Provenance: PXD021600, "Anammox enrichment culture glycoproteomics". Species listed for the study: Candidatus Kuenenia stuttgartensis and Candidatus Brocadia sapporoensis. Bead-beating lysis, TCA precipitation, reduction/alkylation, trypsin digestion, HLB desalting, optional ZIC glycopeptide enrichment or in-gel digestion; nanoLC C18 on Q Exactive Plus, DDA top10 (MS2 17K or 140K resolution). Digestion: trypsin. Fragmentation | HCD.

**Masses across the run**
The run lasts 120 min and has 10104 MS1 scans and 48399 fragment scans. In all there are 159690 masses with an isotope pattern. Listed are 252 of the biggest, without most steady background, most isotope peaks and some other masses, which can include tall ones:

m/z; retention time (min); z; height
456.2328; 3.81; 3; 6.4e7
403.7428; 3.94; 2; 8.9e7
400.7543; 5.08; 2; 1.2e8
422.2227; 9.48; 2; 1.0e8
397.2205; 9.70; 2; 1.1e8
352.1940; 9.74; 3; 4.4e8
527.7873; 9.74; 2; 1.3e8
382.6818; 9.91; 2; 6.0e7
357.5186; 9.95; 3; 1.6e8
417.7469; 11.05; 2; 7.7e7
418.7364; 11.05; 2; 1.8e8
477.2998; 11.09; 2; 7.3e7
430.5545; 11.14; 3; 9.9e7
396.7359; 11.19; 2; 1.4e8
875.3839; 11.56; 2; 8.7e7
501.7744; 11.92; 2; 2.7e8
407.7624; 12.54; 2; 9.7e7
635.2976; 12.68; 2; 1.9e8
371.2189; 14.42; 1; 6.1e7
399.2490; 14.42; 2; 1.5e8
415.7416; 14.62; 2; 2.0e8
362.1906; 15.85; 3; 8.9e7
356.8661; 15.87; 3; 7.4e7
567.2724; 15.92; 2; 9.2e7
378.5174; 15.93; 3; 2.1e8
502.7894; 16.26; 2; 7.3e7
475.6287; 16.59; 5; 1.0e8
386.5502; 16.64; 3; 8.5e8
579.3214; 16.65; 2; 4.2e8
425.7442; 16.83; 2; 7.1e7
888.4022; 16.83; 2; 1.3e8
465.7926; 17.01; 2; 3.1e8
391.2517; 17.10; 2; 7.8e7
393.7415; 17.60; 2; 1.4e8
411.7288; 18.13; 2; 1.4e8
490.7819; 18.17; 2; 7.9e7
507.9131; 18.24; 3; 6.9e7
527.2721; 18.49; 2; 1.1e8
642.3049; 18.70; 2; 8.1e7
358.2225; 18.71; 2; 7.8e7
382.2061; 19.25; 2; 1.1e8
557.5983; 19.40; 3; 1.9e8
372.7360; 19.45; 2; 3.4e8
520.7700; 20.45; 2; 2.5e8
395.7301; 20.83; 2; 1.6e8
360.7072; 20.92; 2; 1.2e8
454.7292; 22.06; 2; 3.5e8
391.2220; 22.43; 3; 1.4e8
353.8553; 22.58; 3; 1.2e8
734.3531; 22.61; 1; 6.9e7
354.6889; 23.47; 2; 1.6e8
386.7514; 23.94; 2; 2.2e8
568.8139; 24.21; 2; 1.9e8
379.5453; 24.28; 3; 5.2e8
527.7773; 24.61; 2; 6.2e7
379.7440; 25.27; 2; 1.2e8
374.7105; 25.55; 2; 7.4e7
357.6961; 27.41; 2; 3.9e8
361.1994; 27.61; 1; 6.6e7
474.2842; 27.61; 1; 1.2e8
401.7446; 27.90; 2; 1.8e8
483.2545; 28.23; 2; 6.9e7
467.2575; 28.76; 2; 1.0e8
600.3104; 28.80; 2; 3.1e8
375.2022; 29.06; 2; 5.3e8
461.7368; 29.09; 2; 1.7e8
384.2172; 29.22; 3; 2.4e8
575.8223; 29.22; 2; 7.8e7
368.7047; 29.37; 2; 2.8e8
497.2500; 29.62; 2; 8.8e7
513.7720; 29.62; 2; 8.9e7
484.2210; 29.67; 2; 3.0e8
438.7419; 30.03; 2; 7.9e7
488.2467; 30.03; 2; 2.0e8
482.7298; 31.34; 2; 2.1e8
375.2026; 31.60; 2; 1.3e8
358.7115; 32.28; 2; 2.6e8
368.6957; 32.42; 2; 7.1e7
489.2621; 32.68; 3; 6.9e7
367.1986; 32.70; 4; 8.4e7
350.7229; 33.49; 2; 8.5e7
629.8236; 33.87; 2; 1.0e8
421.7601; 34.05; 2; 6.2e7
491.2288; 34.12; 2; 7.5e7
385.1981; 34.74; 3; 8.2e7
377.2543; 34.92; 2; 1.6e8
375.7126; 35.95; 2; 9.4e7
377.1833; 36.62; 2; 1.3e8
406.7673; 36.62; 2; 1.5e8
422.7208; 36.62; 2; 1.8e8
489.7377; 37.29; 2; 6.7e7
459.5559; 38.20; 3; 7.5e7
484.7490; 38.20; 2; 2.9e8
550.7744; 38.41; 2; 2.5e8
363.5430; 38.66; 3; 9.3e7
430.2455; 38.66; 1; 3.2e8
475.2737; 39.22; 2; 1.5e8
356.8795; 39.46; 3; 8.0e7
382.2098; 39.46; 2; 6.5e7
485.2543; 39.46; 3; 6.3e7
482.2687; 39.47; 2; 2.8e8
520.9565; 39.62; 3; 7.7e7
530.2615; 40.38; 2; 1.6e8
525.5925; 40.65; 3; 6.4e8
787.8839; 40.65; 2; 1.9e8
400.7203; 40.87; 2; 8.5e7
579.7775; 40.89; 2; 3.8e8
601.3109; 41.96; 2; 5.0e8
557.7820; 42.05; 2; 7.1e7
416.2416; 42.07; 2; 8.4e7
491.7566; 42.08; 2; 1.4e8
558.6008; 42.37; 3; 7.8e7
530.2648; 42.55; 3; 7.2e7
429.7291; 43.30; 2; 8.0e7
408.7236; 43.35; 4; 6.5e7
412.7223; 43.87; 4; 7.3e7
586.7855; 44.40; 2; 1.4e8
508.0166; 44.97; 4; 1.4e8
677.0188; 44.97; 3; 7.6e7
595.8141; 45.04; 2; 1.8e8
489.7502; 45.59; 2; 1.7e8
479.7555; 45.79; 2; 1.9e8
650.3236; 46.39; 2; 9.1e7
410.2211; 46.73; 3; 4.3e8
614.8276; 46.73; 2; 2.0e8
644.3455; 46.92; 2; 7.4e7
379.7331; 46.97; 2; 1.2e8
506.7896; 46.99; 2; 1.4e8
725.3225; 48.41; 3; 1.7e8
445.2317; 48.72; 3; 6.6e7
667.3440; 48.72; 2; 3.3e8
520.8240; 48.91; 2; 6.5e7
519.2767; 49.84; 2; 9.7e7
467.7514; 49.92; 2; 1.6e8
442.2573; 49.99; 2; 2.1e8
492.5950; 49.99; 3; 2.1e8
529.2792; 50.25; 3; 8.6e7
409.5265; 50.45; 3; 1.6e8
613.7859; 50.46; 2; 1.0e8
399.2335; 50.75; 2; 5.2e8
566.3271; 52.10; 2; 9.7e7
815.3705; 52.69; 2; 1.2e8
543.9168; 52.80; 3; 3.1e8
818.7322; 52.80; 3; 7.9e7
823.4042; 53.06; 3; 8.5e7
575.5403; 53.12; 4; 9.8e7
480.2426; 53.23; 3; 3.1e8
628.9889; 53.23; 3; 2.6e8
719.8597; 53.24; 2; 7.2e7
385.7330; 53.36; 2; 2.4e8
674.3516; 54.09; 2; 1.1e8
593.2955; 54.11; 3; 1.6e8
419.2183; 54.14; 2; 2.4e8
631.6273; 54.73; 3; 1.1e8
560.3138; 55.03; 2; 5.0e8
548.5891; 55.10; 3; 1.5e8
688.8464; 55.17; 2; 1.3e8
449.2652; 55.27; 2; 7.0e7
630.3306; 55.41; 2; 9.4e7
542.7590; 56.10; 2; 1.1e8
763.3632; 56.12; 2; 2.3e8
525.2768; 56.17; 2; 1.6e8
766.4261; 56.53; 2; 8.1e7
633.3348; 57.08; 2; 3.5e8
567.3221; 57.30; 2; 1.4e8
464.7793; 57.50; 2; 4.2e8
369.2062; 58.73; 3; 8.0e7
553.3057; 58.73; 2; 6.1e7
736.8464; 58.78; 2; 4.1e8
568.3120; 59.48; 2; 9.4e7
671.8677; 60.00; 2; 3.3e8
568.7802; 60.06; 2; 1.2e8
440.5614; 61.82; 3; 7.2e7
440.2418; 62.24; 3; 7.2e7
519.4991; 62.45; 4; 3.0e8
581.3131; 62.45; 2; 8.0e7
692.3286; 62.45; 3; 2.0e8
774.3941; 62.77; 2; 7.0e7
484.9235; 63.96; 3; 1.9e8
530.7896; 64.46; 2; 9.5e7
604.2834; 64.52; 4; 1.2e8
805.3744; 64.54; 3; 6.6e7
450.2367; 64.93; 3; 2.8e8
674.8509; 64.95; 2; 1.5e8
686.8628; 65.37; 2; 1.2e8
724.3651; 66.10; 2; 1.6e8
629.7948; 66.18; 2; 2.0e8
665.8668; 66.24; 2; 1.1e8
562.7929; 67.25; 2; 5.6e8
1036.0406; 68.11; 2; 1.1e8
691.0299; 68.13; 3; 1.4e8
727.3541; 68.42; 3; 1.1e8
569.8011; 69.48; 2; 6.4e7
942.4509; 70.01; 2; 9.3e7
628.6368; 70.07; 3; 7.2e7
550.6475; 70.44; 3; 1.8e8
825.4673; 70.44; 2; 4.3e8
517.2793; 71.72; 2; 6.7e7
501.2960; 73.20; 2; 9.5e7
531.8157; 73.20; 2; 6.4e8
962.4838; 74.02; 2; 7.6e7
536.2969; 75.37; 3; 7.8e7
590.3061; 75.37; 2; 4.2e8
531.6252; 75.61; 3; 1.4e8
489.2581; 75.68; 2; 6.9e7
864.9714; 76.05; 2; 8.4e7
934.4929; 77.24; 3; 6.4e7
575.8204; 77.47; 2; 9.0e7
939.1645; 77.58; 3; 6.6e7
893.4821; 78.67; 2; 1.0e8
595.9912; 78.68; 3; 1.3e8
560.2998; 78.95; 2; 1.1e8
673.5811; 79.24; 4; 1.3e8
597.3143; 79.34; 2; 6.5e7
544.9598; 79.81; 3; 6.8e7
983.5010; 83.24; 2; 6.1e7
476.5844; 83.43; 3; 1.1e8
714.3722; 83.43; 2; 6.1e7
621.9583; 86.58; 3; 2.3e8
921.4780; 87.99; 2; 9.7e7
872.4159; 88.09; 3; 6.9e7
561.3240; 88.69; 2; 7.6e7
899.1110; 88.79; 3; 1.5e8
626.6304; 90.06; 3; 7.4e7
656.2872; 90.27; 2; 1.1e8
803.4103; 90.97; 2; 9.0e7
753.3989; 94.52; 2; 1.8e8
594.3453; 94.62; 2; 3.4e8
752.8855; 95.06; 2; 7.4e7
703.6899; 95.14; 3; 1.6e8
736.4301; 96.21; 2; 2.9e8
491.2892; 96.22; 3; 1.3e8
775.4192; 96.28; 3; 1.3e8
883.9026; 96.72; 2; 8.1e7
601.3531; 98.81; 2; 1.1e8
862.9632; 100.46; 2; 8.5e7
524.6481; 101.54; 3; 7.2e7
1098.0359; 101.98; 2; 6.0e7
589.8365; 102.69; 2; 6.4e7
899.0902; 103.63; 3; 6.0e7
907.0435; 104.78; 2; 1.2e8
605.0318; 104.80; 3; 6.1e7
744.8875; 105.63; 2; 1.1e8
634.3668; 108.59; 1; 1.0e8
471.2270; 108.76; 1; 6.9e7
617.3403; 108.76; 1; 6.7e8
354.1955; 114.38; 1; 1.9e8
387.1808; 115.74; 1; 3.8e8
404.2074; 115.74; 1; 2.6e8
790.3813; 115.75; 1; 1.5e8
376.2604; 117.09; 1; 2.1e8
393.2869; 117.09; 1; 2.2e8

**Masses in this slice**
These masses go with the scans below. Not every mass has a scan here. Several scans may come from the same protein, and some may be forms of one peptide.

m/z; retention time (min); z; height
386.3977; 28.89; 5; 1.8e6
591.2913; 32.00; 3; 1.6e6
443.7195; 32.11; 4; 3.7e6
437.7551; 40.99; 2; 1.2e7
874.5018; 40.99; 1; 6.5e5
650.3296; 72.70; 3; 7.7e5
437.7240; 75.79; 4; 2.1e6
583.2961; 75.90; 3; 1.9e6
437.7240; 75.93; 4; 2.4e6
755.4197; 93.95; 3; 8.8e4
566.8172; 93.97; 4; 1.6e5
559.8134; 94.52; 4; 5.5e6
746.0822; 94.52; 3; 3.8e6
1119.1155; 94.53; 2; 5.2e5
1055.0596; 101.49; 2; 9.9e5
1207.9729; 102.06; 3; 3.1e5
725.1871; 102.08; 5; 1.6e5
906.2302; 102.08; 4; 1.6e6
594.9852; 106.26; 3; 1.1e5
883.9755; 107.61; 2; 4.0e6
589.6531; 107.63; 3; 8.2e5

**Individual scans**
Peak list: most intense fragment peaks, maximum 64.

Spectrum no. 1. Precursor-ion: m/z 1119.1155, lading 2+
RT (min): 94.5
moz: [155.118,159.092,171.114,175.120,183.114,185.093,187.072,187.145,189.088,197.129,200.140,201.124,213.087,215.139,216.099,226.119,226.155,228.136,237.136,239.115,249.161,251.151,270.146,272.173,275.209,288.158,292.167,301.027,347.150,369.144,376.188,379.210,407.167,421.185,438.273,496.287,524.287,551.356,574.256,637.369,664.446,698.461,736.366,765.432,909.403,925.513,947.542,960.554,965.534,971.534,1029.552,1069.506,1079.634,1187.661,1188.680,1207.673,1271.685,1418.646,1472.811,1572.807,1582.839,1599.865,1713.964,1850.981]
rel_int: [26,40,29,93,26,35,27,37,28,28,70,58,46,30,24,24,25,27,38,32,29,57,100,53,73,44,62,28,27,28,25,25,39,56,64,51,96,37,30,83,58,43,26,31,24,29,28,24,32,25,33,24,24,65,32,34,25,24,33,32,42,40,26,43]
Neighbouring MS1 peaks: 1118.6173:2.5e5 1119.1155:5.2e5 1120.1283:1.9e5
Peaks accounted for:
ion	m/z
y2	275.209
y3	438.273
y4	551.356
y5	664.446
y8	1029.552
y10	1271.685
y13	1599.865
y15(2+)	925.513
b2	189.088
b3	288.158
b5	524.287
b6	637.369
b7	765.432
b9	965.534
b11	1207.673
b14	1572.807
y13-17	1582.839
b3-18	270.146
b9-18	947.542
a5	496.287
internal HLQ	379.210
Possible peptides:
1) STVVHLQSLLESYDLLYKK as its M+1 isotope	0.99
From: Uncharacterized protein (KSMBR1_2702, Q1Q0F8, Kuenenia stuttgartiensis)

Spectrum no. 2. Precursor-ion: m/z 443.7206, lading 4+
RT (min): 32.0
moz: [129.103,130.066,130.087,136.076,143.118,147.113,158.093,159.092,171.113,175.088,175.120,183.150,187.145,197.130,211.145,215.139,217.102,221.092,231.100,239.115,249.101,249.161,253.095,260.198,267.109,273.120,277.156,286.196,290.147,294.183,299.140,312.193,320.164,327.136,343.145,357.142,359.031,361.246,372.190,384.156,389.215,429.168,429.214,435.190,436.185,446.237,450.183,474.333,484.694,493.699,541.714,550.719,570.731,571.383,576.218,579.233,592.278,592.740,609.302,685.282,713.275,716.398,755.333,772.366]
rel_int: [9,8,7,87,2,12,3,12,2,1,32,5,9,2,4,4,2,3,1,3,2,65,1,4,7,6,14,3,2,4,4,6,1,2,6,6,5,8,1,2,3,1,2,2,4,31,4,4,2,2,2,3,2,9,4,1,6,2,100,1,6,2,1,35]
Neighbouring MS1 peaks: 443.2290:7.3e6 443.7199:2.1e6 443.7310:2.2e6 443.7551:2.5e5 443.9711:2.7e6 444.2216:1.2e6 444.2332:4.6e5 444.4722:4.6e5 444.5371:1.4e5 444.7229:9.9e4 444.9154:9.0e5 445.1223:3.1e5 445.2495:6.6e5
Peaks accounted for:
ion	m/z
y1	147.113
y2	260.198
y3	361.246
y4	474.333
y5	571.383
y5(2+)	286.196
b2	267.109
b4(2+)	231.100
b5	576.218
b6	713.275
b6(2+)	357.142
b7(2+)	450.183
b8(2+)	493.699
b9(2+)	550.719
y1-18	129.103
y1-17	130.087
b2-18	249.101
b8-18(2+)	484.694
b9-18(2+)	541.714
a2	239.115
a6	685.282
imm. W	159.092
Possible peptides:
1) HEGHDHWSNTPITIK	0.99
From: Uncharacterized protein (KSMBR1_2702, Q1Q0F8, Kuenenia stuttgartiensis)

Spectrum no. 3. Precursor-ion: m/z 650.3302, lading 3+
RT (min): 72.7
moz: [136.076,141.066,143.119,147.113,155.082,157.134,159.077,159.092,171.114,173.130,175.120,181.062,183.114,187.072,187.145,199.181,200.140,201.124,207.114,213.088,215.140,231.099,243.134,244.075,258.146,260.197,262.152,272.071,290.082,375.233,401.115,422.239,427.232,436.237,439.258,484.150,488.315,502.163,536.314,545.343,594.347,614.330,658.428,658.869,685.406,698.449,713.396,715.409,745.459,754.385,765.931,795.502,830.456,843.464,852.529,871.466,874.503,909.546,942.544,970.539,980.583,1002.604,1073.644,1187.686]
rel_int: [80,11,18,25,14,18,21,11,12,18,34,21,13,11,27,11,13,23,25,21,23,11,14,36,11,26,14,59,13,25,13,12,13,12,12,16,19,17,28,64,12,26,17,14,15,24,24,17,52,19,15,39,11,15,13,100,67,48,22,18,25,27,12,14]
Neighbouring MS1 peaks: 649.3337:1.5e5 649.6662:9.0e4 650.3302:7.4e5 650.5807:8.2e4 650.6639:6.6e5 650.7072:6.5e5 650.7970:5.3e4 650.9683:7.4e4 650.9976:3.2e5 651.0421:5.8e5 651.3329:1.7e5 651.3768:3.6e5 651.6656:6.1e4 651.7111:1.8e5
Peaks accounted for:
ion	m/z
y1	175.120
y2	262.152
y3	375.233
y4	488.315
y5	545.343
y6	658.428
y7	745.459
y8	874.503
y9	1002.604
y10	1073.644
y11	1187.686
y11(2+)	594.347
y12(2+)	658.869
y13(2+)	715.409
y14(2+)	765.931
y15(2+)	830.456
b2	290.082
b2-18	272.071
b3-18	401.115
b4-18	502.163
internal SLG	258.146
Possible peptides:
1) EC[Carbamidomethyl]ETLENAKESLGLISR	0.99
From: Uncharacterized protein (KSMBR1_2702, Q1Q0F8, Kuenenia stuttgartiensis)
Probable co-eluting peptide: GIRDTAVTGVAGGPPLIDIK (3+), giving y1 147.113, b2 171.114, y2 260.197, b6 614.330, y6 698.449, b7 713.396, y7 795.502, y8 852.529, b9 871.466, y9 909.546, b10 970.539, y10 980.583

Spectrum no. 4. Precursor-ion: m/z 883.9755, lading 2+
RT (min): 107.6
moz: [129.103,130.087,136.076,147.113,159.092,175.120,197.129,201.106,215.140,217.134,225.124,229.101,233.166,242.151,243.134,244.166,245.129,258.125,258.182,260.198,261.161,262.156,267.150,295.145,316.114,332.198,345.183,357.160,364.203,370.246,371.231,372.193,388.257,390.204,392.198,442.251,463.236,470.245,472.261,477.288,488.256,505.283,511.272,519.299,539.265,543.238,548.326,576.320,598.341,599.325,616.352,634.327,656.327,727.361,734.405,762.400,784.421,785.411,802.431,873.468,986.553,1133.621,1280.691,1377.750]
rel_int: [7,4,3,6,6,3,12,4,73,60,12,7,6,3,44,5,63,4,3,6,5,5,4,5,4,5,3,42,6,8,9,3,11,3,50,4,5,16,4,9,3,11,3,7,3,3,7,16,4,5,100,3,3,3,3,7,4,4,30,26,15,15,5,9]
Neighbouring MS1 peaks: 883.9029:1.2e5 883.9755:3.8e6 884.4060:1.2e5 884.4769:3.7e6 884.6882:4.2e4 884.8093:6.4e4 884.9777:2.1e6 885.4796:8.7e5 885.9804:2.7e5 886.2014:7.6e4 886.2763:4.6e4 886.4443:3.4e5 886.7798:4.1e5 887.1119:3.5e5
Peaks accounted for:
ion	m/z
y1	147.113
y2	260.198
y3	388.257
y4	519.299
y5	616.352
y6	802.431
y7	873.468
y8	986.553
y9	1133.621
y10	1280.691
y11	1377.750
b2	243.134
b3	390.204
b5	634.327
y1-18	129.103
y1-17	130.087
y3-18	370.246
y3-17	371.231
y5-17	599.325
y6-17	785.411
b2-18	225.124
b3-18	372.193
a2	215.140
internal PM-28	201.106
internal FP-28	217.134
internal PM	229.101
internal LF-28	233.166
internal QL	242.151
internal FP	245.129
internal AW	258.125
internal LF	261.161
internal FF-28	267.150
internal FF	295.145
internal FIA	332.198
internal PMQ	357.160
internal FPF	392.198
internal PMQL	470.245
internal LFPF	505.283
internal FPFF	539.265
internal WPMQ	543.238
internal PFFIA	576.320
internal PFFIAW	762.400
imm. W	159.092
Possible peptides:
1) ELFPFFIAWPMQLK	0.99
From: Uncharacterized protein (KSMBR1_2702, Q1Q0F8, Kuenenia stuttgartiensis)

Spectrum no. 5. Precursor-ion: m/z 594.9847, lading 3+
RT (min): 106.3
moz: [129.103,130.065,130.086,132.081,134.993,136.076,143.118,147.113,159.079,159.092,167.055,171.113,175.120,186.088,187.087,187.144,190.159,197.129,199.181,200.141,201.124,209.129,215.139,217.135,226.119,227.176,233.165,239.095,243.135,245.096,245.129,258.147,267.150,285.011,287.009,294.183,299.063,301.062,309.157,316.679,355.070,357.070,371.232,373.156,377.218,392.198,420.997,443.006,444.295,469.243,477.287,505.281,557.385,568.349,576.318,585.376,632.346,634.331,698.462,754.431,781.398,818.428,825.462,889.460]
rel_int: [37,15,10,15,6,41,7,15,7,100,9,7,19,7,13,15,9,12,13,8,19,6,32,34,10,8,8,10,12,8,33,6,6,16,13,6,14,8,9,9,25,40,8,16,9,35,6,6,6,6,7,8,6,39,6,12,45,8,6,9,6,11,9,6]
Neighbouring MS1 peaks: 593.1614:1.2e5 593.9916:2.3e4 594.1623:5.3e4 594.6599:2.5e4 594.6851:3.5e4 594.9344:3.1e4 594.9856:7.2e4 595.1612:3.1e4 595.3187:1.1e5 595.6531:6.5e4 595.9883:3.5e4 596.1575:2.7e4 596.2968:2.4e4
Against scan 4, this peptide measures about 16.00 Da heavier. The peaks in common include scan 4's b2, b5 and y1. Shifted by that mass: that scan's y5 to 632.346, y6 to 818.428, y7 to 889.460.
Peaks accounted for:
ion	m/z
y1	147.113
y5	632.346
y5(2+)	316.679
y6	818.428
y7	889.460
b2	243.135
b5	634.331
b6	781.398
y1-18	129.103
y1-17	130.086
y3-17	371.232
y5-64	568.349
y6-64	754.431
y7-64	825.462
b4-18	469.243
a2	215.139
internal PM[Oxidation]Q	373.156
internal FPF	392.198
internal LFPF	505.281
internal PFFIA	576.318
imm. W	159.092
Possible peptides:
1) ELFPFFIAWPM[Oxidation]QLK	0.99
From: Uncharacterized protein (KSMBR1_2702, Q1Q0F8, Kuenenia stuttgartiensis)

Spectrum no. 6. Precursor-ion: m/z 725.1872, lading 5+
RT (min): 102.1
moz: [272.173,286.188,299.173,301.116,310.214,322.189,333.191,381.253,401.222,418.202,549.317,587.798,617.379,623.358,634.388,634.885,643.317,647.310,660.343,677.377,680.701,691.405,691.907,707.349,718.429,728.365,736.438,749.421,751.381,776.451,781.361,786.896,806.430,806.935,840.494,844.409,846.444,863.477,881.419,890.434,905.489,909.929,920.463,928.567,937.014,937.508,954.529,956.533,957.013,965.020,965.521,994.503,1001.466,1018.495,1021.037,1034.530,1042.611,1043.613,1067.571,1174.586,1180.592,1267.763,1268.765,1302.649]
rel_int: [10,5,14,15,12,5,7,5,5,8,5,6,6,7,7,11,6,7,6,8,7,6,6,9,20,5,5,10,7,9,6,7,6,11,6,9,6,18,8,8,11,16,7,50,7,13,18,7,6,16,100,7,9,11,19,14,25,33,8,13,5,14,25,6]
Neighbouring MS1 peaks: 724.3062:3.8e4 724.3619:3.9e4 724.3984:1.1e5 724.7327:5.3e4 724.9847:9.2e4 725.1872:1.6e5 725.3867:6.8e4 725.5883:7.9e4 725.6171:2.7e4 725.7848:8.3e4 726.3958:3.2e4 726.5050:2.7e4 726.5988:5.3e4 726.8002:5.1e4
Peaks accounted for:
ion	m/z
y4	418.202
y6	660.343
y8	890.434
y9	1018.495
y11	1174.586
y11(2+)	587.798
y12	1302.649
y14(2+)	751.381
y15(2+)	786.896
y16(2+)	844.409
y17(2+)	909.929
b7	840.494
b8	954.529
y6-17	643.317
y9-17	1001.466
y13-17(2+)	707.349
b8-17	937.508
internal IPV	310.214
internal PVLA	381.253
internal PVLAQN	623.358
Possible peptides:
1) LIEKDIQNIPVLAQNIMDAAQQGVQTENKGEGR as its M+1 isotope	0.85
From: Uncharacterized protein (KSMBR1_2702, Q1Q0F8, Kuenenia stuttgartiensis)

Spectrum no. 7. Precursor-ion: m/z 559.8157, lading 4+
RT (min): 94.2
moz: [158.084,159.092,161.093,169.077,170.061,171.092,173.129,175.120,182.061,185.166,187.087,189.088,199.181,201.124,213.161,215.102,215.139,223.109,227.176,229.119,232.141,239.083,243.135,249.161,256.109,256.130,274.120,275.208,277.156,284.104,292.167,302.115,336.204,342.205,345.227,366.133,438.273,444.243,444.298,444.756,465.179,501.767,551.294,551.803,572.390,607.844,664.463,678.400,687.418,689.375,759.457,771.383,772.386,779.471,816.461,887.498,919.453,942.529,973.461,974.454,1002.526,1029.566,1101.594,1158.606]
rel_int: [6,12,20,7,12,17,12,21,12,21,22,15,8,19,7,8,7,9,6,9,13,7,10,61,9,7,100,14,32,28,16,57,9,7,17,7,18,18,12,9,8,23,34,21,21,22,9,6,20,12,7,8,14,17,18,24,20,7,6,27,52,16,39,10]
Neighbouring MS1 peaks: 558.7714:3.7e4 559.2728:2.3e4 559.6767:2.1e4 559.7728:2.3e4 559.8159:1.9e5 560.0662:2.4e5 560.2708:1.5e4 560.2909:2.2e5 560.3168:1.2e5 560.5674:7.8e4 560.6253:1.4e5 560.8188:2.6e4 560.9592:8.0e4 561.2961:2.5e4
Peaks accounted for:
ion	m/z
y2	275.208
y3	438.273
y6	779.471
y7	942.529
y8	1029.566
y9	1158.606
b2	189.088
a2	161.093
Possible peptides:
1) STVVHLQSLLESYDLLYKK	0.90
From: Uncharacterized protein (KSMBR1_2702, Q1Q0F8, Kuenenia stuttgartiensis)
Probable co-eluting peptide: DWYIVDAEDKVLGR (3+), giving y1 175.120, y2 232.141, b2 302.115, y3 345.227, y4 444.298, b3 465.179, y5 572.390, y6 687.418, y7 816.461, y8 887.498, y9 1002.526, y10 1101.594

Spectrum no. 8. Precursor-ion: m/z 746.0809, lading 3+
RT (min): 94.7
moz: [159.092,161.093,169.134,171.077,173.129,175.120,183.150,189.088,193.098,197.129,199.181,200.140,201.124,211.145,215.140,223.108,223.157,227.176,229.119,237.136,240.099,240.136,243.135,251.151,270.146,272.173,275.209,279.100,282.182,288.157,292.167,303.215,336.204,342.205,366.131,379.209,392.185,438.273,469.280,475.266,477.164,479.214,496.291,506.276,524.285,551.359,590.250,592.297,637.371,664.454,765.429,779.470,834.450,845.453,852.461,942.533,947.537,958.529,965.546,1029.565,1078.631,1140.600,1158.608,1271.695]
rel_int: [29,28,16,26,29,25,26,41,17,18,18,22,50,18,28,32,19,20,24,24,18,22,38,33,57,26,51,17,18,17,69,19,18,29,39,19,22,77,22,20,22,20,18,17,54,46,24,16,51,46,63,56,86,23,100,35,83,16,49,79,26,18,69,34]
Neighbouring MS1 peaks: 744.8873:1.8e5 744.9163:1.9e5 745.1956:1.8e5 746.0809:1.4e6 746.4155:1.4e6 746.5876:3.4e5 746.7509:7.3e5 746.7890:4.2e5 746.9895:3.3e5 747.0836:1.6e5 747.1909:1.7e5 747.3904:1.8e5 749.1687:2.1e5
Same neutral mass as scan 7, at another charge and at about the same time. The peaks in common include scan 7's b2, y2, y3, y6, y7, y8 and y9.
Peaks accounted for:
ion	m/z
y2	275.209
y3	438.273
y4	551.359
y6	779.470
y7	942.533
y8	1029.565
y9	1158.608
y10	1271.695
b2	189.088
b3	288.157
b5	524.285
b6	637.371
b7	765.429
b8	852.461
b9	965.546
b10	1078.631
y9-18	1140.600
b2-18	171.077
b3-18	270.146
b5-18	506.276
b8-18	834.450
b9-18	947.537
a2	161.093
a5	496.291
internal TV-28	173.129
internal LL-28	199.181
internal TV	201.124
internal LE-28	215.140
internal HL-28	223.157
internal LL	227.176
internal DL	229.119
internal VH	237.136
internal LE	243.135
internal HL	251.151
internal YD	279.100
internal YK	292.167
internal VVH	336.204
internal DLL	342.205
internal SYD	366.131
internal HLQ	379.209
internal YDL	392.185
internal SYDL	479.214
Possible peptides:
1) STVVHLQSLLESYDLLYKK	0.99
From: Uncharacterized protein (KSMBR1_2702, Q1Q0F8, Kuenenia stuttgartiensis)

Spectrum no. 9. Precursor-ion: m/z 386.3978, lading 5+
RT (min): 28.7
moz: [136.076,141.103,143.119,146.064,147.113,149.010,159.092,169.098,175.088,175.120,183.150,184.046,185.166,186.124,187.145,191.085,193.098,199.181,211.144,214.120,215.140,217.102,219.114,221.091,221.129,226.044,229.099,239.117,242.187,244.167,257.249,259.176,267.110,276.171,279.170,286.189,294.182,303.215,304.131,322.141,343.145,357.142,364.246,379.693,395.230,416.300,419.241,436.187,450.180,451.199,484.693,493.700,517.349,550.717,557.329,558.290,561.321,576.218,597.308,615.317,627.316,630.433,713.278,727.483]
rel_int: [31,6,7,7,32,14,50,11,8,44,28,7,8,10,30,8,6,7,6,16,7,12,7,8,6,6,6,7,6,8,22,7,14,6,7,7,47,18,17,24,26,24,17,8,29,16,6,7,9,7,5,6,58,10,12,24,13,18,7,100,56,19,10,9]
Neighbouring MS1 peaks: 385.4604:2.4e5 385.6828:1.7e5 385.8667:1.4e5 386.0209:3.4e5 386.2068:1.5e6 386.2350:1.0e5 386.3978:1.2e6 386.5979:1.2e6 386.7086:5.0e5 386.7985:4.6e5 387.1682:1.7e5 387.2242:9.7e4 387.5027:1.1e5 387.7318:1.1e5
Compared with scan 2, the neutral mass is about 156.10 Da heavier. Recurring here: scan 2's b2, b5, b6, b6(2+), b7(2+), b8(2+) and b9(2+). Moved by the same mass: that scan's y1 to 303.215 (y2 here), y2 to 416.300 (y3 here), y3 to 517.349 (y4 here), y4 to 630.433 (y5 here), y5 to 727.483 (y6 here).
Peaks accounted for:
ion	m/z
y1	175.120
y2	303.215
y3	416.300
y4	517.349
y4(2+)	259.176
y5	630.433
y6	727.483
y6(2+)	364.246
b2	267.110
b5	576.218
b6	713.278
b6(2+)	357.142
b7(2+)	450.180
b8(2+)	493.700
b9(2+)	550.717
y2-17	286.189
b8-18(2+)	484.693
a2	239.117
imm. W	159.092
Possible peptides:
1) HEGHDHWSNTPITIKR	0.99
From: Uncharacterized protein (KSMBR1_2702, Q1Q0F8, Kuenenia stuttgartiensis)

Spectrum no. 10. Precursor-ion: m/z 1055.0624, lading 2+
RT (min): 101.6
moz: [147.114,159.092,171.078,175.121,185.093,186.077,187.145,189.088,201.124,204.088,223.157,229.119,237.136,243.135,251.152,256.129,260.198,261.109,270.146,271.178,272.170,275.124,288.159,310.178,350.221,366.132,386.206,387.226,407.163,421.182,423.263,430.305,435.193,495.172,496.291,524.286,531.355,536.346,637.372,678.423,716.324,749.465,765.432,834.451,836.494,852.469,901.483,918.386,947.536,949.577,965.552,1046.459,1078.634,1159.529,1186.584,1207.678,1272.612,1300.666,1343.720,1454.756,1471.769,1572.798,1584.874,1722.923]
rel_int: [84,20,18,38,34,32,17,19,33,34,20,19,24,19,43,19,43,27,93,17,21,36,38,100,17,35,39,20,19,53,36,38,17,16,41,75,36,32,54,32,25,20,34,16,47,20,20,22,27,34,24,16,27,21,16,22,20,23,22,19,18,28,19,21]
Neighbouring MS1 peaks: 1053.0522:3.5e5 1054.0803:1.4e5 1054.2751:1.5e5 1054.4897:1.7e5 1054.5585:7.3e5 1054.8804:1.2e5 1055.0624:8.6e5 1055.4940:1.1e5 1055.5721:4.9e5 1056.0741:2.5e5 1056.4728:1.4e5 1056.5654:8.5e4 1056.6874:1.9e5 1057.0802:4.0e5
Peaks accounted for:
ion	m/z
y1	147.114
y2	310.178
y3	423.263
y4	536.346
y7	901.483
y11	1343.720
y12	1471.769
y13	1584.874
b2	189.088
b3	288.159
b4	387.226
b5	524.286
b6	637.372
b7	765.432
b8	852.469
b9	965.552
b10	1078.634
b11	1207.678
b14	1572.798
y12-17	1454.756
b2-18	171.078
b3-18	270.146
b8-18	834.451
b9-18	947.536
a5	496.291
internal TV	201.124
internal HL-28	223.157
internal DL	229.119
internal VH	237.136
internal LE	243.135
internal HL	251.152
internal VHL	350.221
internal SYD	366.132
Possible peptides:
1) STVVHLQSLLESYDLLYK as its M+1 isotope	0.90
From: Uncharacterized protein (KSMBR1_2702, Q1Q0F8, Kuenenia stuttgartiensis)

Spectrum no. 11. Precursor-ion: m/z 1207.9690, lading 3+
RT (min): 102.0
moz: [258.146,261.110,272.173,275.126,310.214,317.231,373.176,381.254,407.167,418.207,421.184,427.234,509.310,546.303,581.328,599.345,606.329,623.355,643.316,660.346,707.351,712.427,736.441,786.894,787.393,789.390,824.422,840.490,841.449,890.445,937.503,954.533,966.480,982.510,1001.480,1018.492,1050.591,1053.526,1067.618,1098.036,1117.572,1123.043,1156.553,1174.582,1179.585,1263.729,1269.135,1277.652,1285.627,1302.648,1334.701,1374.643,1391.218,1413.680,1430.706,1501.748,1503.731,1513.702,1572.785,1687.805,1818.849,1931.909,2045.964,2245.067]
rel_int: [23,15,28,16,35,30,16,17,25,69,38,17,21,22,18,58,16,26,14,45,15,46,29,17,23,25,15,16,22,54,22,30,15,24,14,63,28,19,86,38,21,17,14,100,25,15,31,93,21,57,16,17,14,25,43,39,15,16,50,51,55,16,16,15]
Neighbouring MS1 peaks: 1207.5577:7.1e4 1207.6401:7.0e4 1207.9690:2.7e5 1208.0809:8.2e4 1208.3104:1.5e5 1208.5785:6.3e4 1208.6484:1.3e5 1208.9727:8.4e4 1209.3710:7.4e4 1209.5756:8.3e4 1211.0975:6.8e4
Peaks accounted for:
ion	m/z
y4	418.207
y5	546.303
y6	660.346
y7	789.390
y8	890.445
y9	1018.492
y10	1117.572
y11	1174.582
y12	1302.648
y13	1430.706
y14	1501.748
y15	1572.785
y15(2+)	786.894
y16	1687.805
y17	1818.849
y18(2+)	966.480
y19	2045.964
y21	2245.067
y21(2+)	1123.043
y22(2+)	1179.585
y24(2+)	1277.652
y26(2+)	1391.218
b5	599.345
b6	712.427
b7	840.490
b8	954.533
b9	1067.618
b11	1263.729
y6-17	643.316
y9-17	1001.480
y12-17	1285.627
y13-17	1413.680
y13-17(2+)	707.351
y24-17(2+)	1269.135
b5-18	581.328
b8-17	937.503
b9-17	1050.591
internal EK	258.146
internal IPV	310.214
internal EKD	373.176
internal PVLA	381.254
internal LAQN	427.234
internal PVLAQ	509.310
internal PVLAQN	623.355
y15(2+)+i	787.393
Possible peptides:
1) LIEKDIQNIPVLAQNIMDAAQQGVQTENKGEGR as its M+1 isotope	0.99
From: Uncharacterized protein (KSMBR1_2702, Q1Q0F8, Kuenenia stuttgartiensis)

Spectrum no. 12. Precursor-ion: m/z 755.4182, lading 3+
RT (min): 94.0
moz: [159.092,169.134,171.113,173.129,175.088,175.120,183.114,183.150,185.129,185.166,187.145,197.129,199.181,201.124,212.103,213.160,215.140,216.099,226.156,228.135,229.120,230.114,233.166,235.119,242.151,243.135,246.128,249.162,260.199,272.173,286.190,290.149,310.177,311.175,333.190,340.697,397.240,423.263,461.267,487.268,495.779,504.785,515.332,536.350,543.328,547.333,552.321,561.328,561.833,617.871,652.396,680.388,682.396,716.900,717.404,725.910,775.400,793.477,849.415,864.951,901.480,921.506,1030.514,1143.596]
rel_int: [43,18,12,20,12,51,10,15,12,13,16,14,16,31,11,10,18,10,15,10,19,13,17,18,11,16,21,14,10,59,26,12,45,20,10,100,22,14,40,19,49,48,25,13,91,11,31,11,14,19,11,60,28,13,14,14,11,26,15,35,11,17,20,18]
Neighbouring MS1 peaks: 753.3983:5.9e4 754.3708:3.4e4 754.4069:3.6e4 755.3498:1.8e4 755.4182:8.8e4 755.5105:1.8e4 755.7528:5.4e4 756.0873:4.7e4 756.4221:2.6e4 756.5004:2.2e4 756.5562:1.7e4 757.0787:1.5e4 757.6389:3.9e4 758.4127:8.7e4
Peaks accounted for:
ion	m/z
y2	310.177
y3	423.263
y4	536.350
y7	901.480
y8	1030.514
y9	1143.596
b5	543.328
b6	680.388
b6(2+)	340.697
b7	793.477
b7(2+)	397.240
b8(2+)	461.267
b9(2+)	504.785
b10(2+)	561.328
b11(2+)	617.871
b12(2+)	682.396
b13(2+)	725.910
b15(2+)	864.951
b16(2+)	921.506
b9-18(2+)	495.779
b10-18(2+)	552.321
b13-18(2+)	716.900
b13-17(2+)	717.404
a5	515.332
a6	652.396
internal TV-28	173.129
internal TV-18	183.114
internal TV	201.124
internal LE-28	215.140
internal QS	216.099
internal DL	229.120
internal LQ	242.151
internal LE	243.135
b10(2+)+i	561.833
Possible peptides:
1) RSTVVHLQSLLESYDLLYK	0.99
From: Uncharacterized protein (KSMBR1_2702, Q1Q0F8, Kuenenia stuttgartiensis)

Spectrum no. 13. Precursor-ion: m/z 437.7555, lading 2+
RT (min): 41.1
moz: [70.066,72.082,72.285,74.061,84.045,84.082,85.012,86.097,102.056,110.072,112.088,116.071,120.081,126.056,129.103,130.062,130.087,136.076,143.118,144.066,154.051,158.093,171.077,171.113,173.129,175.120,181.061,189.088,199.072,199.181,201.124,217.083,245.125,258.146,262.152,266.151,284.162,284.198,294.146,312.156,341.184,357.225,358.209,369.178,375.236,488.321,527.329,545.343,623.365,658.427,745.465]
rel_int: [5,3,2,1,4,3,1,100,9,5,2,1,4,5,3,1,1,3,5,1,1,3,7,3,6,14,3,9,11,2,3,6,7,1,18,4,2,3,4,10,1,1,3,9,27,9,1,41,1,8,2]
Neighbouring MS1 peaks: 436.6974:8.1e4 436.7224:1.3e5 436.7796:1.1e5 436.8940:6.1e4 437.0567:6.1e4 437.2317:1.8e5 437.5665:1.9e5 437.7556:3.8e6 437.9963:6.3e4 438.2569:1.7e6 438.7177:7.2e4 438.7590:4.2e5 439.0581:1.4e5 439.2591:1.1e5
Compared with scan 3, this peptide measures about 1074.47 Da lighter. Shared peaks include scan 3's y1, y2, y3, y4, y5, y6 and y7.
Peaks accounted for:
ion	m/z
y1	175.120
y2	262.152
y3	375.236
y4	488.321
y5	545.343
y6	658.427
y7	745.465
b2	217.083
y1-17	158.093
y2-17	245.125
y3-18	357.225
y3-17	358.209
y5-18	527.329
b2-18	199.072
b3-18	312.156
b4-18	369.178
a1	102.056
a2	189.088
internal LG-28	143.118
internal LG	171.113
internal SL-28	173.129
internal SL	201.124
internal SLG	258.146
internal LGL	284.198
imm. E-18	84.045
imm. L/I	86.097
imm. R-17	112.088
Possible peptides:
1) ESLGLISR	0.99
From: Uncharacterized protein (KSMBR1_2702, Q1Q0F8, Kuenenia stuttgartiensis)

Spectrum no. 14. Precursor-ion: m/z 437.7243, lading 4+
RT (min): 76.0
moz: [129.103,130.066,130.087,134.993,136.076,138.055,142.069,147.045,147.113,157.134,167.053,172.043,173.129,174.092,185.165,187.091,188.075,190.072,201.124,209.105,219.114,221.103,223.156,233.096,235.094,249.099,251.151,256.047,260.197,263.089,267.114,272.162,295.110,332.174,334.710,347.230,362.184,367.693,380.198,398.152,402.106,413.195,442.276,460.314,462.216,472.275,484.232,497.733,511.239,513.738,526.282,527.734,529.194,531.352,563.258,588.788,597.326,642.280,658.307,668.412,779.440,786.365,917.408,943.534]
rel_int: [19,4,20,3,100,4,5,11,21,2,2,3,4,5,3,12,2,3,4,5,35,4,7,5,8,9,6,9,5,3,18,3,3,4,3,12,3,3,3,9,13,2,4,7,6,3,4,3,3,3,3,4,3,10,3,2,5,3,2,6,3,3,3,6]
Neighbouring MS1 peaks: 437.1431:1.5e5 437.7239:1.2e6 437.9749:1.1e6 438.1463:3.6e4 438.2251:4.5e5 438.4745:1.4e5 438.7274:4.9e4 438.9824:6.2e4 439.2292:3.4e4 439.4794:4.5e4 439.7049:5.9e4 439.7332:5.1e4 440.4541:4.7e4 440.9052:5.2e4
Peaks accounted for:
ion	m/z
y1	147.113
y2	260.197
y3	347.230
y4	460.314
y5	531.352
y6	668.412
y6(2+)	334.710
y8	943.534
y8(2+)	472.275
b2	295.110
y1-18	129.103
y1-17	130.087
y7-17	779.440
a2	267.114
internal IS-28	173.129
internal IS	201.124
internal HA	209.105
internal HI-28	223.156
internal MM-28	235.094
internal HI	251.151
internal MM	263.089
internal AIS	272.162
internal MEH	398.152
internal FQH	413.195
internal FQHA	484.232
internal HIFQ	526.282
internal MMEH	529.194
imm. Y	136.076
Possible peptides:
1) YMMEHIFQHAISLK	0.99
From: Uncharacterized protein (KSMBR1_2702, Q1Q0F8, Kuenenia stuttgartiensis)

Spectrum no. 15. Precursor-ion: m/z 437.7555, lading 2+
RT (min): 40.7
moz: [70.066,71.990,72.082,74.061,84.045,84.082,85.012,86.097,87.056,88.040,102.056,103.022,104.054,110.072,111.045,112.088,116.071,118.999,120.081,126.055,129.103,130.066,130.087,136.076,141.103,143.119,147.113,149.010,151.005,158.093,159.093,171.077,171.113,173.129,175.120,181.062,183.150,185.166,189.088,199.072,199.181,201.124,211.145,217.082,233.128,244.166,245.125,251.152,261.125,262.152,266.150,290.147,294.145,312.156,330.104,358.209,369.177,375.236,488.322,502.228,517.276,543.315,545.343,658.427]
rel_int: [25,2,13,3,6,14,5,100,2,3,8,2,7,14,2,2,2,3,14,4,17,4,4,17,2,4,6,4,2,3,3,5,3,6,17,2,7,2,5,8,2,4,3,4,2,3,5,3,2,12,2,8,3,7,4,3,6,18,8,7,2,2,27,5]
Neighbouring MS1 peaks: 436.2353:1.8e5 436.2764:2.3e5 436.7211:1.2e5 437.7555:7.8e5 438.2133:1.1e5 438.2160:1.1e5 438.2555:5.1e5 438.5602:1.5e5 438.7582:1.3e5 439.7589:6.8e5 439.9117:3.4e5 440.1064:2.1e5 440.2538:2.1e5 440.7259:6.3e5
Same precursor as scan 13 and at about the same time. The peaks in common include that scan's b2, y1, y2, y3, y4, y5 and y6.
Peaks accounted for:
ion	m/z
y1	175.120
y2	262.152
y3	375.236
y4	488.322
y5	545.343
y6	658.427
b2	217.082
y1-17	158.093
y2-17	245.125
y3-17	358.209
b2-18	199.072
b3-18	312.156
b4-18	369.177
a1	102.056
a2	189.088
internal LG-28	143.119
internal LG	171.113
internal SL-28	173.129
internal SL	201.124
imm. E-18	84.045
imm. L/I	86.097
imm. R-17	112.088
Possible peptides:
1) ESLGLISR	0.99
From: Uncharacterized protein (KSMBR1_2702, Q1Q0F8, Kuenenia stuttgartiensis)

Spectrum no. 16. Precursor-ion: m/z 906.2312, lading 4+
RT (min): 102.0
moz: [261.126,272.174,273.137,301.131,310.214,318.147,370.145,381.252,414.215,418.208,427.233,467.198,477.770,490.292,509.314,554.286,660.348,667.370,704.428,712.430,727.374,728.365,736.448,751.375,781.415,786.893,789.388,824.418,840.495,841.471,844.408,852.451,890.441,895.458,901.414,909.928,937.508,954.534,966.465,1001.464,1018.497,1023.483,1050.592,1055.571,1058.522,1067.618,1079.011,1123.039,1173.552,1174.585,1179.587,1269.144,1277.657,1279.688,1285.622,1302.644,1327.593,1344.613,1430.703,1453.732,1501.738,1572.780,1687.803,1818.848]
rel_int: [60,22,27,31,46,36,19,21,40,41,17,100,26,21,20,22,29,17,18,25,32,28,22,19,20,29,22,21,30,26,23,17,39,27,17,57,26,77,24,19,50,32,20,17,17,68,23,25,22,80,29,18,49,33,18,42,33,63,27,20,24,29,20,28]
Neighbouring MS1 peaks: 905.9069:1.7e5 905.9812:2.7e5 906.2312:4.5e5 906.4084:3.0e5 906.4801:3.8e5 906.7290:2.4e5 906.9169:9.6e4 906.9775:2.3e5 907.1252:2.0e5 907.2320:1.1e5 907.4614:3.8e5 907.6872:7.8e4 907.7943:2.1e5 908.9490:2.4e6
Peaks accounted for:
ion	m/z
y4	418.208
y6	660.348
y7	789.388
y8	890.441
y9	1018.497
y11	1174.585
y12	1302.644
y13	1430.703
y14	1501.738
y14(2+)	751.375
y15	1572.780
y15(2+)	786.893
y16	1687.803
y16(2+)	844.408
y17	1818.848
y17(2+)	909.928
y18(2+)	966.465
y19(2+)	1023.483
y21(2+)	1123.039
y22(2+)	1179.587
y24(2+)	1277.657
b6	712.430
b7	840.495
b8	954.534
b8(2+)	477.770
b9	1067.618
y9-17	1001.464
y12-17	1285.622
y17-17(2+)	901.414
y20-17(2+)	1079.011
y24-17(2+)	1269.144
b8-17	937.508
b9-17	1050.592
internal IPV	310.214
internal PVLA	381.252
internal LAQN	427.233
internal PVLAQ	509.314
Possible peptides:
1) LIEKDIQNIPVLAQNIMDAAQQGVQTENKGEGR as its M+1 isotope	0.99
From: Uncharacterized protein (KSMBR1_2702, Q1Q0F8, Kuenenia stuttgartiensis)

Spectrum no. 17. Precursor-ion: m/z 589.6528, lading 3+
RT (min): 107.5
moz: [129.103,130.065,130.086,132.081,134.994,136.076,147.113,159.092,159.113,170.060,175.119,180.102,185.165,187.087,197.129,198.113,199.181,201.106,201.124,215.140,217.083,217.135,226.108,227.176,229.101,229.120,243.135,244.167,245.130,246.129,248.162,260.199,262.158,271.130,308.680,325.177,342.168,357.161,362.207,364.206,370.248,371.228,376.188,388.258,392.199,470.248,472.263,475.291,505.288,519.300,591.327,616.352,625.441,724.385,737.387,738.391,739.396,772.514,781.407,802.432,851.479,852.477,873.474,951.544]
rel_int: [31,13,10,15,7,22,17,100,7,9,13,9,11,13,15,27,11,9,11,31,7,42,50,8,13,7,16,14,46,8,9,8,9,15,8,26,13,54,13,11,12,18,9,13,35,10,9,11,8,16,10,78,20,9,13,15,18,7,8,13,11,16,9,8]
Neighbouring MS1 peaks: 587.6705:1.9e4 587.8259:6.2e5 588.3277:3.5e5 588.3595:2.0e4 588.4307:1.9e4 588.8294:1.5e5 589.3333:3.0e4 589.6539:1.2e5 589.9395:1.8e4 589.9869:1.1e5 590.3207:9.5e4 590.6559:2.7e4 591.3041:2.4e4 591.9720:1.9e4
The same neutral mass as scan 4, in a different charge state and at about the same time. Shared peaks include scan 4's b2, y1, y2, y3, y4, y5, y6 and y7.
Peaks accounted for:
ion	m/z
y1	147.113
y2	260.199
y3	388.258
y4	519.300
y5	616.352
y5(2+)	308.680
y6	802.432
y7	873.474
b2	243.135
y1-18	129.103
y1-17	130.086
y3-18	370.248
y3-17	371.228
a2	215.140
a3	362.207
internal PMQ	357.161
internal FPF	392.199
internal PMQL	470.248
internal LFPF	505.288
imm. W	159.092
Possible peptides:
1) ELFPFFIAWPMQLK	0.99
From: Uncharacterized protein (KSMBR1_2702, Q1Q0F8, Kuenenia stuttgartiensis)

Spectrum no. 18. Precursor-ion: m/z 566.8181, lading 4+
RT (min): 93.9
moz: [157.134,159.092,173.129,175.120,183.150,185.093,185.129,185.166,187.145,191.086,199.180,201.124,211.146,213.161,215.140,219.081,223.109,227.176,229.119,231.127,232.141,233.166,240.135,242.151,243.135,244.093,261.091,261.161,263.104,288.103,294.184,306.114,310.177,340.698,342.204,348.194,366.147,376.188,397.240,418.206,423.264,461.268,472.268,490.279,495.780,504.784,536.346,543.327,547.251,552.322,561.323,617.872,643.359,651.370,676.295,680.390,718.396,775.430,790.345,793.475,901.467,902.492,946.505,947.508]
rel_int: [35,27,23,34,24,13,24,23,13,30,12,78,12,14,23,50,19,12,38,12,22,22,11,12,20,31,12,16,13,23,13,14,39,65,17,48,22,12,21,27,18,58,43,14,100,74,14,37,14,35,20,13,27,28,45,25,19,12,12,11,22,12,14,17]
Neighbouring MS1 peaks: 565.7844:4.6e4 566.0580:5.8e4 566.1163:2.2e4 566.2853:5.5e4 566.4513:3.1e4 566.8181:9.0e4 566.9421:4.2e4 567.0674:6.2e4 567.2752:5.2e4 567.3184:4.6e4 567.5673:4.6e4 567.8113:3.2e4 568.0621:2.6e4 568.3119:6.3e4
Same neutral mass as scan 12, in a different charge state and at about the same time. Shared peaks include scan 12's b8(2+), b9(2+), b10(2+), b11(2+), y2, y3, y4 and y7.
Peaks accounted for:
ion	m/z
y2	310.177
y3	423.264
y4	536.346
y5	651.370
y7	901.467
b5	543.327
b6	680.390
b6(2+)	340.698
b7	793.475
b7(2+)	397.240
b8(2+)	461.268
b9(2+)	504.784
b10(2+)	561.323
b11(2+)	617.872
y15-17(2+)	902.492
b9-18(2+)	495.780
b10-18(2+)	552.322
internal DLL	342.204
Possible peptides:
1) RSTVVHLQSLLESYDLLYK	0.99
From: Uncharacterized protein (KSMBR1_2702, Q1Q0F8, Kuenenia stuttgartiensis)

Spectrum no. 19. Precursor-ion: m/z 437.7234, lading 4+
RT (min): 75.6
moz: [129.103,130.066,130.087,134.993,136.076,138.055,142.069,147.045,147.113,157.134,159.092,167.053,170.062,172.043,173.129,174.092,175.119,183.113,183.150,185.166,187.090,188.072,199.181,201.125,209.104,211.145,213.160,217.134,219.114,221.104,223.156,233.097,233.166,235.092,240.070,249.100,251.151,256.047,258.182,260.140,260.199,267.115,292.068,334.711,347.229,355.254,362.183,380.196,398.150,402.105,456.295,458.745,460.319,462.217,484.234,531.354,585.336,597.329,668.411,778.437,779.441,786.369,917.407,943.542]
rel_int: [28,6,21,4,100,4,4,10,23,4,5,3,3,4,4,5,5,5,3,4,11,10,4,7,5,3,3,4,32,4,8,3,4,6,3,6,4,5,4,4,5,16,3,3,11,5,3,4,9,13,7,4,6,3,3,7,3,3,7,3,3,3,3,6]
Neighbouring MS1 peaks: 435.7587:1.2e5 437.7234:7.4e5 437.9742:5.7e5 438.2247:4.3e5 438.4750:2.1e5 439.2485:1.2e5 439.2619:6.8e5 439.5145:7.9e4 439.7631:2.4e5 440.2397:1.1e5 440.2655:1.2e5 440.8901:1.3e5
Same precursor as scan 14 and at about the same time. Recurring here: scan 14's y1, y2, y3, y4, y5, y6, y6(2+) and y8.
Peaks accounted for:
ion	m/z
y1	147.113
y2	260.199
y3	347.229
y4	460.319
y5	531.354
y6	668.411
y6(2+)	334.711
y8	943.542
y1-18	129.103
y1-17	130.087
y7-17	779.441
a2	267.115
internal IS-28	173.129
internal IS-18	183.113
internal IS	201.125
internal HA	209.104
internal HI-28	223.156
internal HI	251.151
internal EHI-18	362.183
internal EHI	380.196
internal MEH	398.150
internal FQHA	484.234
imm. Y	136.076
Possible peptides:
1) YMMEHIFQHAISLK	0.99
From: Uncharacterized protein (KSMBR1_2702, Q1Q0F8, Kuenenia stuttgartiensis)

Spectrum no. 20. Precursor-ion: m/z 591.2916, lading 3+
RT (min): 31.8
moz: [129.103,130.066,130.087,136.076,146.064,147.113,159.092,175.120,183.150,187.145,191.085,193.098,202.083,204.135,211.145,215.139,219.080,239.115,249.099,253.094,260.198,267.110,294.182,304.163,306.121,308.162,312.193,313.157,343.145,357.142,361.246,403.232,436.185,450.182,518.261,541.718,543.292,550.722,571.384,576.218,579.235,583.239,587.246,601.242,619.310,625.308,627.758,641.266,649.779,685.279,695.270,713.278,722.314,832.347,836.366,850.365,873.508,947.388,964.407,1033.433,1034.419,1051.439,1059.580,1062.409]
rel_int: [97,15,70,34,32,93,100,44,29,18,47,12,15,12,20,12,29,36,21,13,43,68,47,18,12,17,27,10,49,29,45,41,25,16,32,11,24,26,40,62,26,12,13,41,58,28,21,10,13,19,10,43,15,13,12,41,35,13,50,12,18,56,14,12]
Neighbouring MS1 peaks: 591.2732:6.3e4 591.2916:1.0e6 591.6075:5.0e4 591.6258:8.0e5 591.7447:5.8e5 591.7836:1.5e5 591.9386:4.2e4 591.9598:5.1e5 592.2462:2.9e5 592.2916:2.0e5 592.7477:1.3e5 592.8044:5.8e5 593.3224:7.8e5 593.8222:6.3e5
Same neutral mass as scan 2, at another charge and at about the same time. The peaks in common include that scan's b6, b6(2+), b7(2+), b9(2+), y1, y2, y3 and y5.
Peaks accounted for:
ion	m/z
y1	147.113
y2	260.198
y3	361.246
y5	571.384
y8	873.508
y9	1059.580
b2	267.110
b5	576.218
b6	713.278
b6(2+)	357.142
b7(2+)	450.182
b9(2+)	550.722
b10(2+)	601.242
y1-18	129.103
y1-17	130.087
b2-18	249.099
b3-18	306.121
b6-18	695.270
b9-18(2+)	541.718
a2	239.115
a6	685.279
internal PI-28	183.150
internal IT-28	187.145
internal SN	202.083
internal PI	211.145
internal IT	215.139
internal HD	253.094
internal TPI-18	294.182
internal TPI	312.193
imm. W	159.092
Possible peptides:
1) HEGHDHWSNTPITIK	0.99
From: Uncharacterized protein (KSMBR1_2702, Q1Q0F8, Kuenenia stuttgartiensis)

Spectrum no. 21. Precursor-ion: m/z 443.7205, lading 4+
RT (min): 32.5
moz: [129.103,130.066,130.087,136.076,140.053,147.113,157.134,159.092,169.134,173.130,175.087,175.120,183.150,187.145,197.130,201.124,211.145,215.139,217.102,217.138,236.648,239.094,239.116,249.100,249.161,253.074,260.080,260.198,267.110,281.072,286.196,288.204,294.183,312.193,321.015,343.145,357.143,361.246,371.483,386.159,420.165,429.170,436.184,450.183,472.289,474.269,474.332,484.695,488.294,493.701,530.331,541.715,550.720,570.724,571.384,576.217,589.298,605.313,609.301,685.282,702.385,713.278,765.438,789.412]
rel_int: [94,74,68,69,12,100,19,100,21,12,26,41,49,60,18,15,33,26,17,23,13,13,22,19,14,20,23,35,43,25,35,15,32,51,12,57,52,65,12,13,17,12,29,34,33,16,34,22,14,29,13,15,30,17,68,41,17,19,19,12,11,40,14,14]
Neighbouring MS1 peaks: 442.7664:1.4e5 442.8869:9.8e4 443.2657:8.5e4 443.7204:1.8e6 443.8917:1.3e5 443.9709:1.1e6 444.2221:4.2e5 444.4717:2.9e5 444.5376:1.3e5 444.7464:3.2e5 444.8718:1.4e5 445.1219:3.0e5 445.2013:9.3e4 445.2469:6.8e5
The same neutral mass as scan 20, in a different charge state. Shared peaks include that scan's b6, b6(2+), b7(2+), b9(2+), y1, y2, y3 and y5.
Peaks accounted for:
ion	m/z
y1	147.113
y2	260.198
y3	361.246
y4	474.332
y5	571.384
y5(2+)	286.196
b2	267.110
b5	576.217
b6	713.278
b6(2+)	357.143
b7(2+)	450.183
b8(2+)	493.701
b9(2+)	550.720
y1-18	129.103
y1-17	130.087
b2-18	249.100
b8-18(2+)	484.695
b9-18(2+)	541.715
a2	239.116
a6	685.282
internal PI-28	183.150
internal IT-28	187.145
internal IT-18	197.130
internal PI	211.145
internal IT	215.139
internal TPI-18	294.183
internal TPI	312.193
imm. W	159.092
Possible peptides:
1) HEGHDHWSNTPITIK	0.99
From: Uncharacterized protein (KSMBR1_2702, Q1Q0F8, Kuenenia stuttgartiensis)

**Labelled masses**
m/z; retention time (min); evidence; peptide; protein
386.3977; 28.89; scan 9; HEGHDHWSNTPITIKR; Uncharacterized protein (Q1Q0F8)
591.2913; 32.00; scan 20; HEGHDHWSNTPITIK; Uncharacterized protein (Q1Q0F8)
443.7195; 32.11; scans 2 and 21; HEGHDHWSNTPITIK; Uncharacterized protein (Q1Q0F8)
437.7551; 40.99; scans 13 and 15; ESLGLISR; Uncharacterized protein (Q1Q0F8)
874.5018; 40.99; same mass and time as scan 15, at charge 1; ESLGLISR; Uncharacterized protein (Q1Q0F8)
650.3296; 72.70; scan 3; EC[Carbamidomethyl]ETLENAKESLGLISR; Uncharacterized protein (Q1Q0F8)
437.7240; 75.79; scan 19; YMMEHIFQHAISLK; Uncharacterized protein (Q1Q0F8)
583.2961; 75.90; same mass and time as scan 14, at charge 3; YMMEHIFQHAISLK; Uncharacterized protein (Q1Q0F8)
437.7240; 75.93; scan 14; YMMEHIFQHAISLK; Uncharacterized protein (Q1Q0F8)
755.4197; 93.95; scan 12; RSTVVHLQSLLESYDLLYK; Uncharacterized protein (Q1Q0F8)
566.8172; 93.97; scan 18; RSTVVHLQSLLESYDLLYK; Uncharacterized protein (Q1Q0F8)
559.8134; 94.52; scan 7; STVVHLQSLLESYDLLYKK; Uncharacterized protein (Q1Q0F8)
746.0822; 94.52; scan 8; STVVHLQSLLESYDLLYKK; Uncharacterized protein (Q1Q0F8)
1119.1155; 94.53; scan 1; STVVHLQSLLESYDLLYKK as its M+1 isotope; Uncharacterized protein (Q1Q0F8)
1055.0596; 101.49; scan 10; STVVHLQSLLESYDLLYK as its M+1 isotope; Uncharacterized protein (Q1Q0F8)
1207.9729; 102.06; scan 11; LIEKDIQNIPVLAQNIMDAAQQGVQTENKGEGR as its M+1 isotope; Uncharacterized protein (Q1Q0F8)
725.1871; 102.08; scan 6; LIEKDIQNIPVLAQNIMDAAQQGVQTENKGEGR as its M+1 isotope; Uncharacterized protein (Q1Q0F8)
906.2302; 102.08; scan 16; LIEKDIQNIPVLAQNIMDAAQQGVQTENKGEGR as its M+1 isotope; Uncharacterized protein (Q1Q0F8)
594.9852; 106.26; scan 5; ELFPFFIAWPM[Oxidation]QLK; Uncharacterized protein (Q1Q0F8)
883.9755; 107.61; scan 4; ELFPFFIAWPMQLK; Uncharacterized protein (Q1Q0F8)
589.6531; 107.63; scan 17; ELFPFFIAWPMQLK; Uncharacterized protein (Q1Q0F8)

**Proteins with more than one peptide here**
- Scans 1, 2, 3, 4, 5, 6, 7, 8, 9, 10, 11, 12, 13, 14, 15, 16, 17, 18, 19, 20 and 21: 10 peptides of Uncharacterized protein (KSMBR1_2702, Q1Q0F8, Kuenenia stuttgartiensis). These scans cover residues 32-144 of its 189 residues.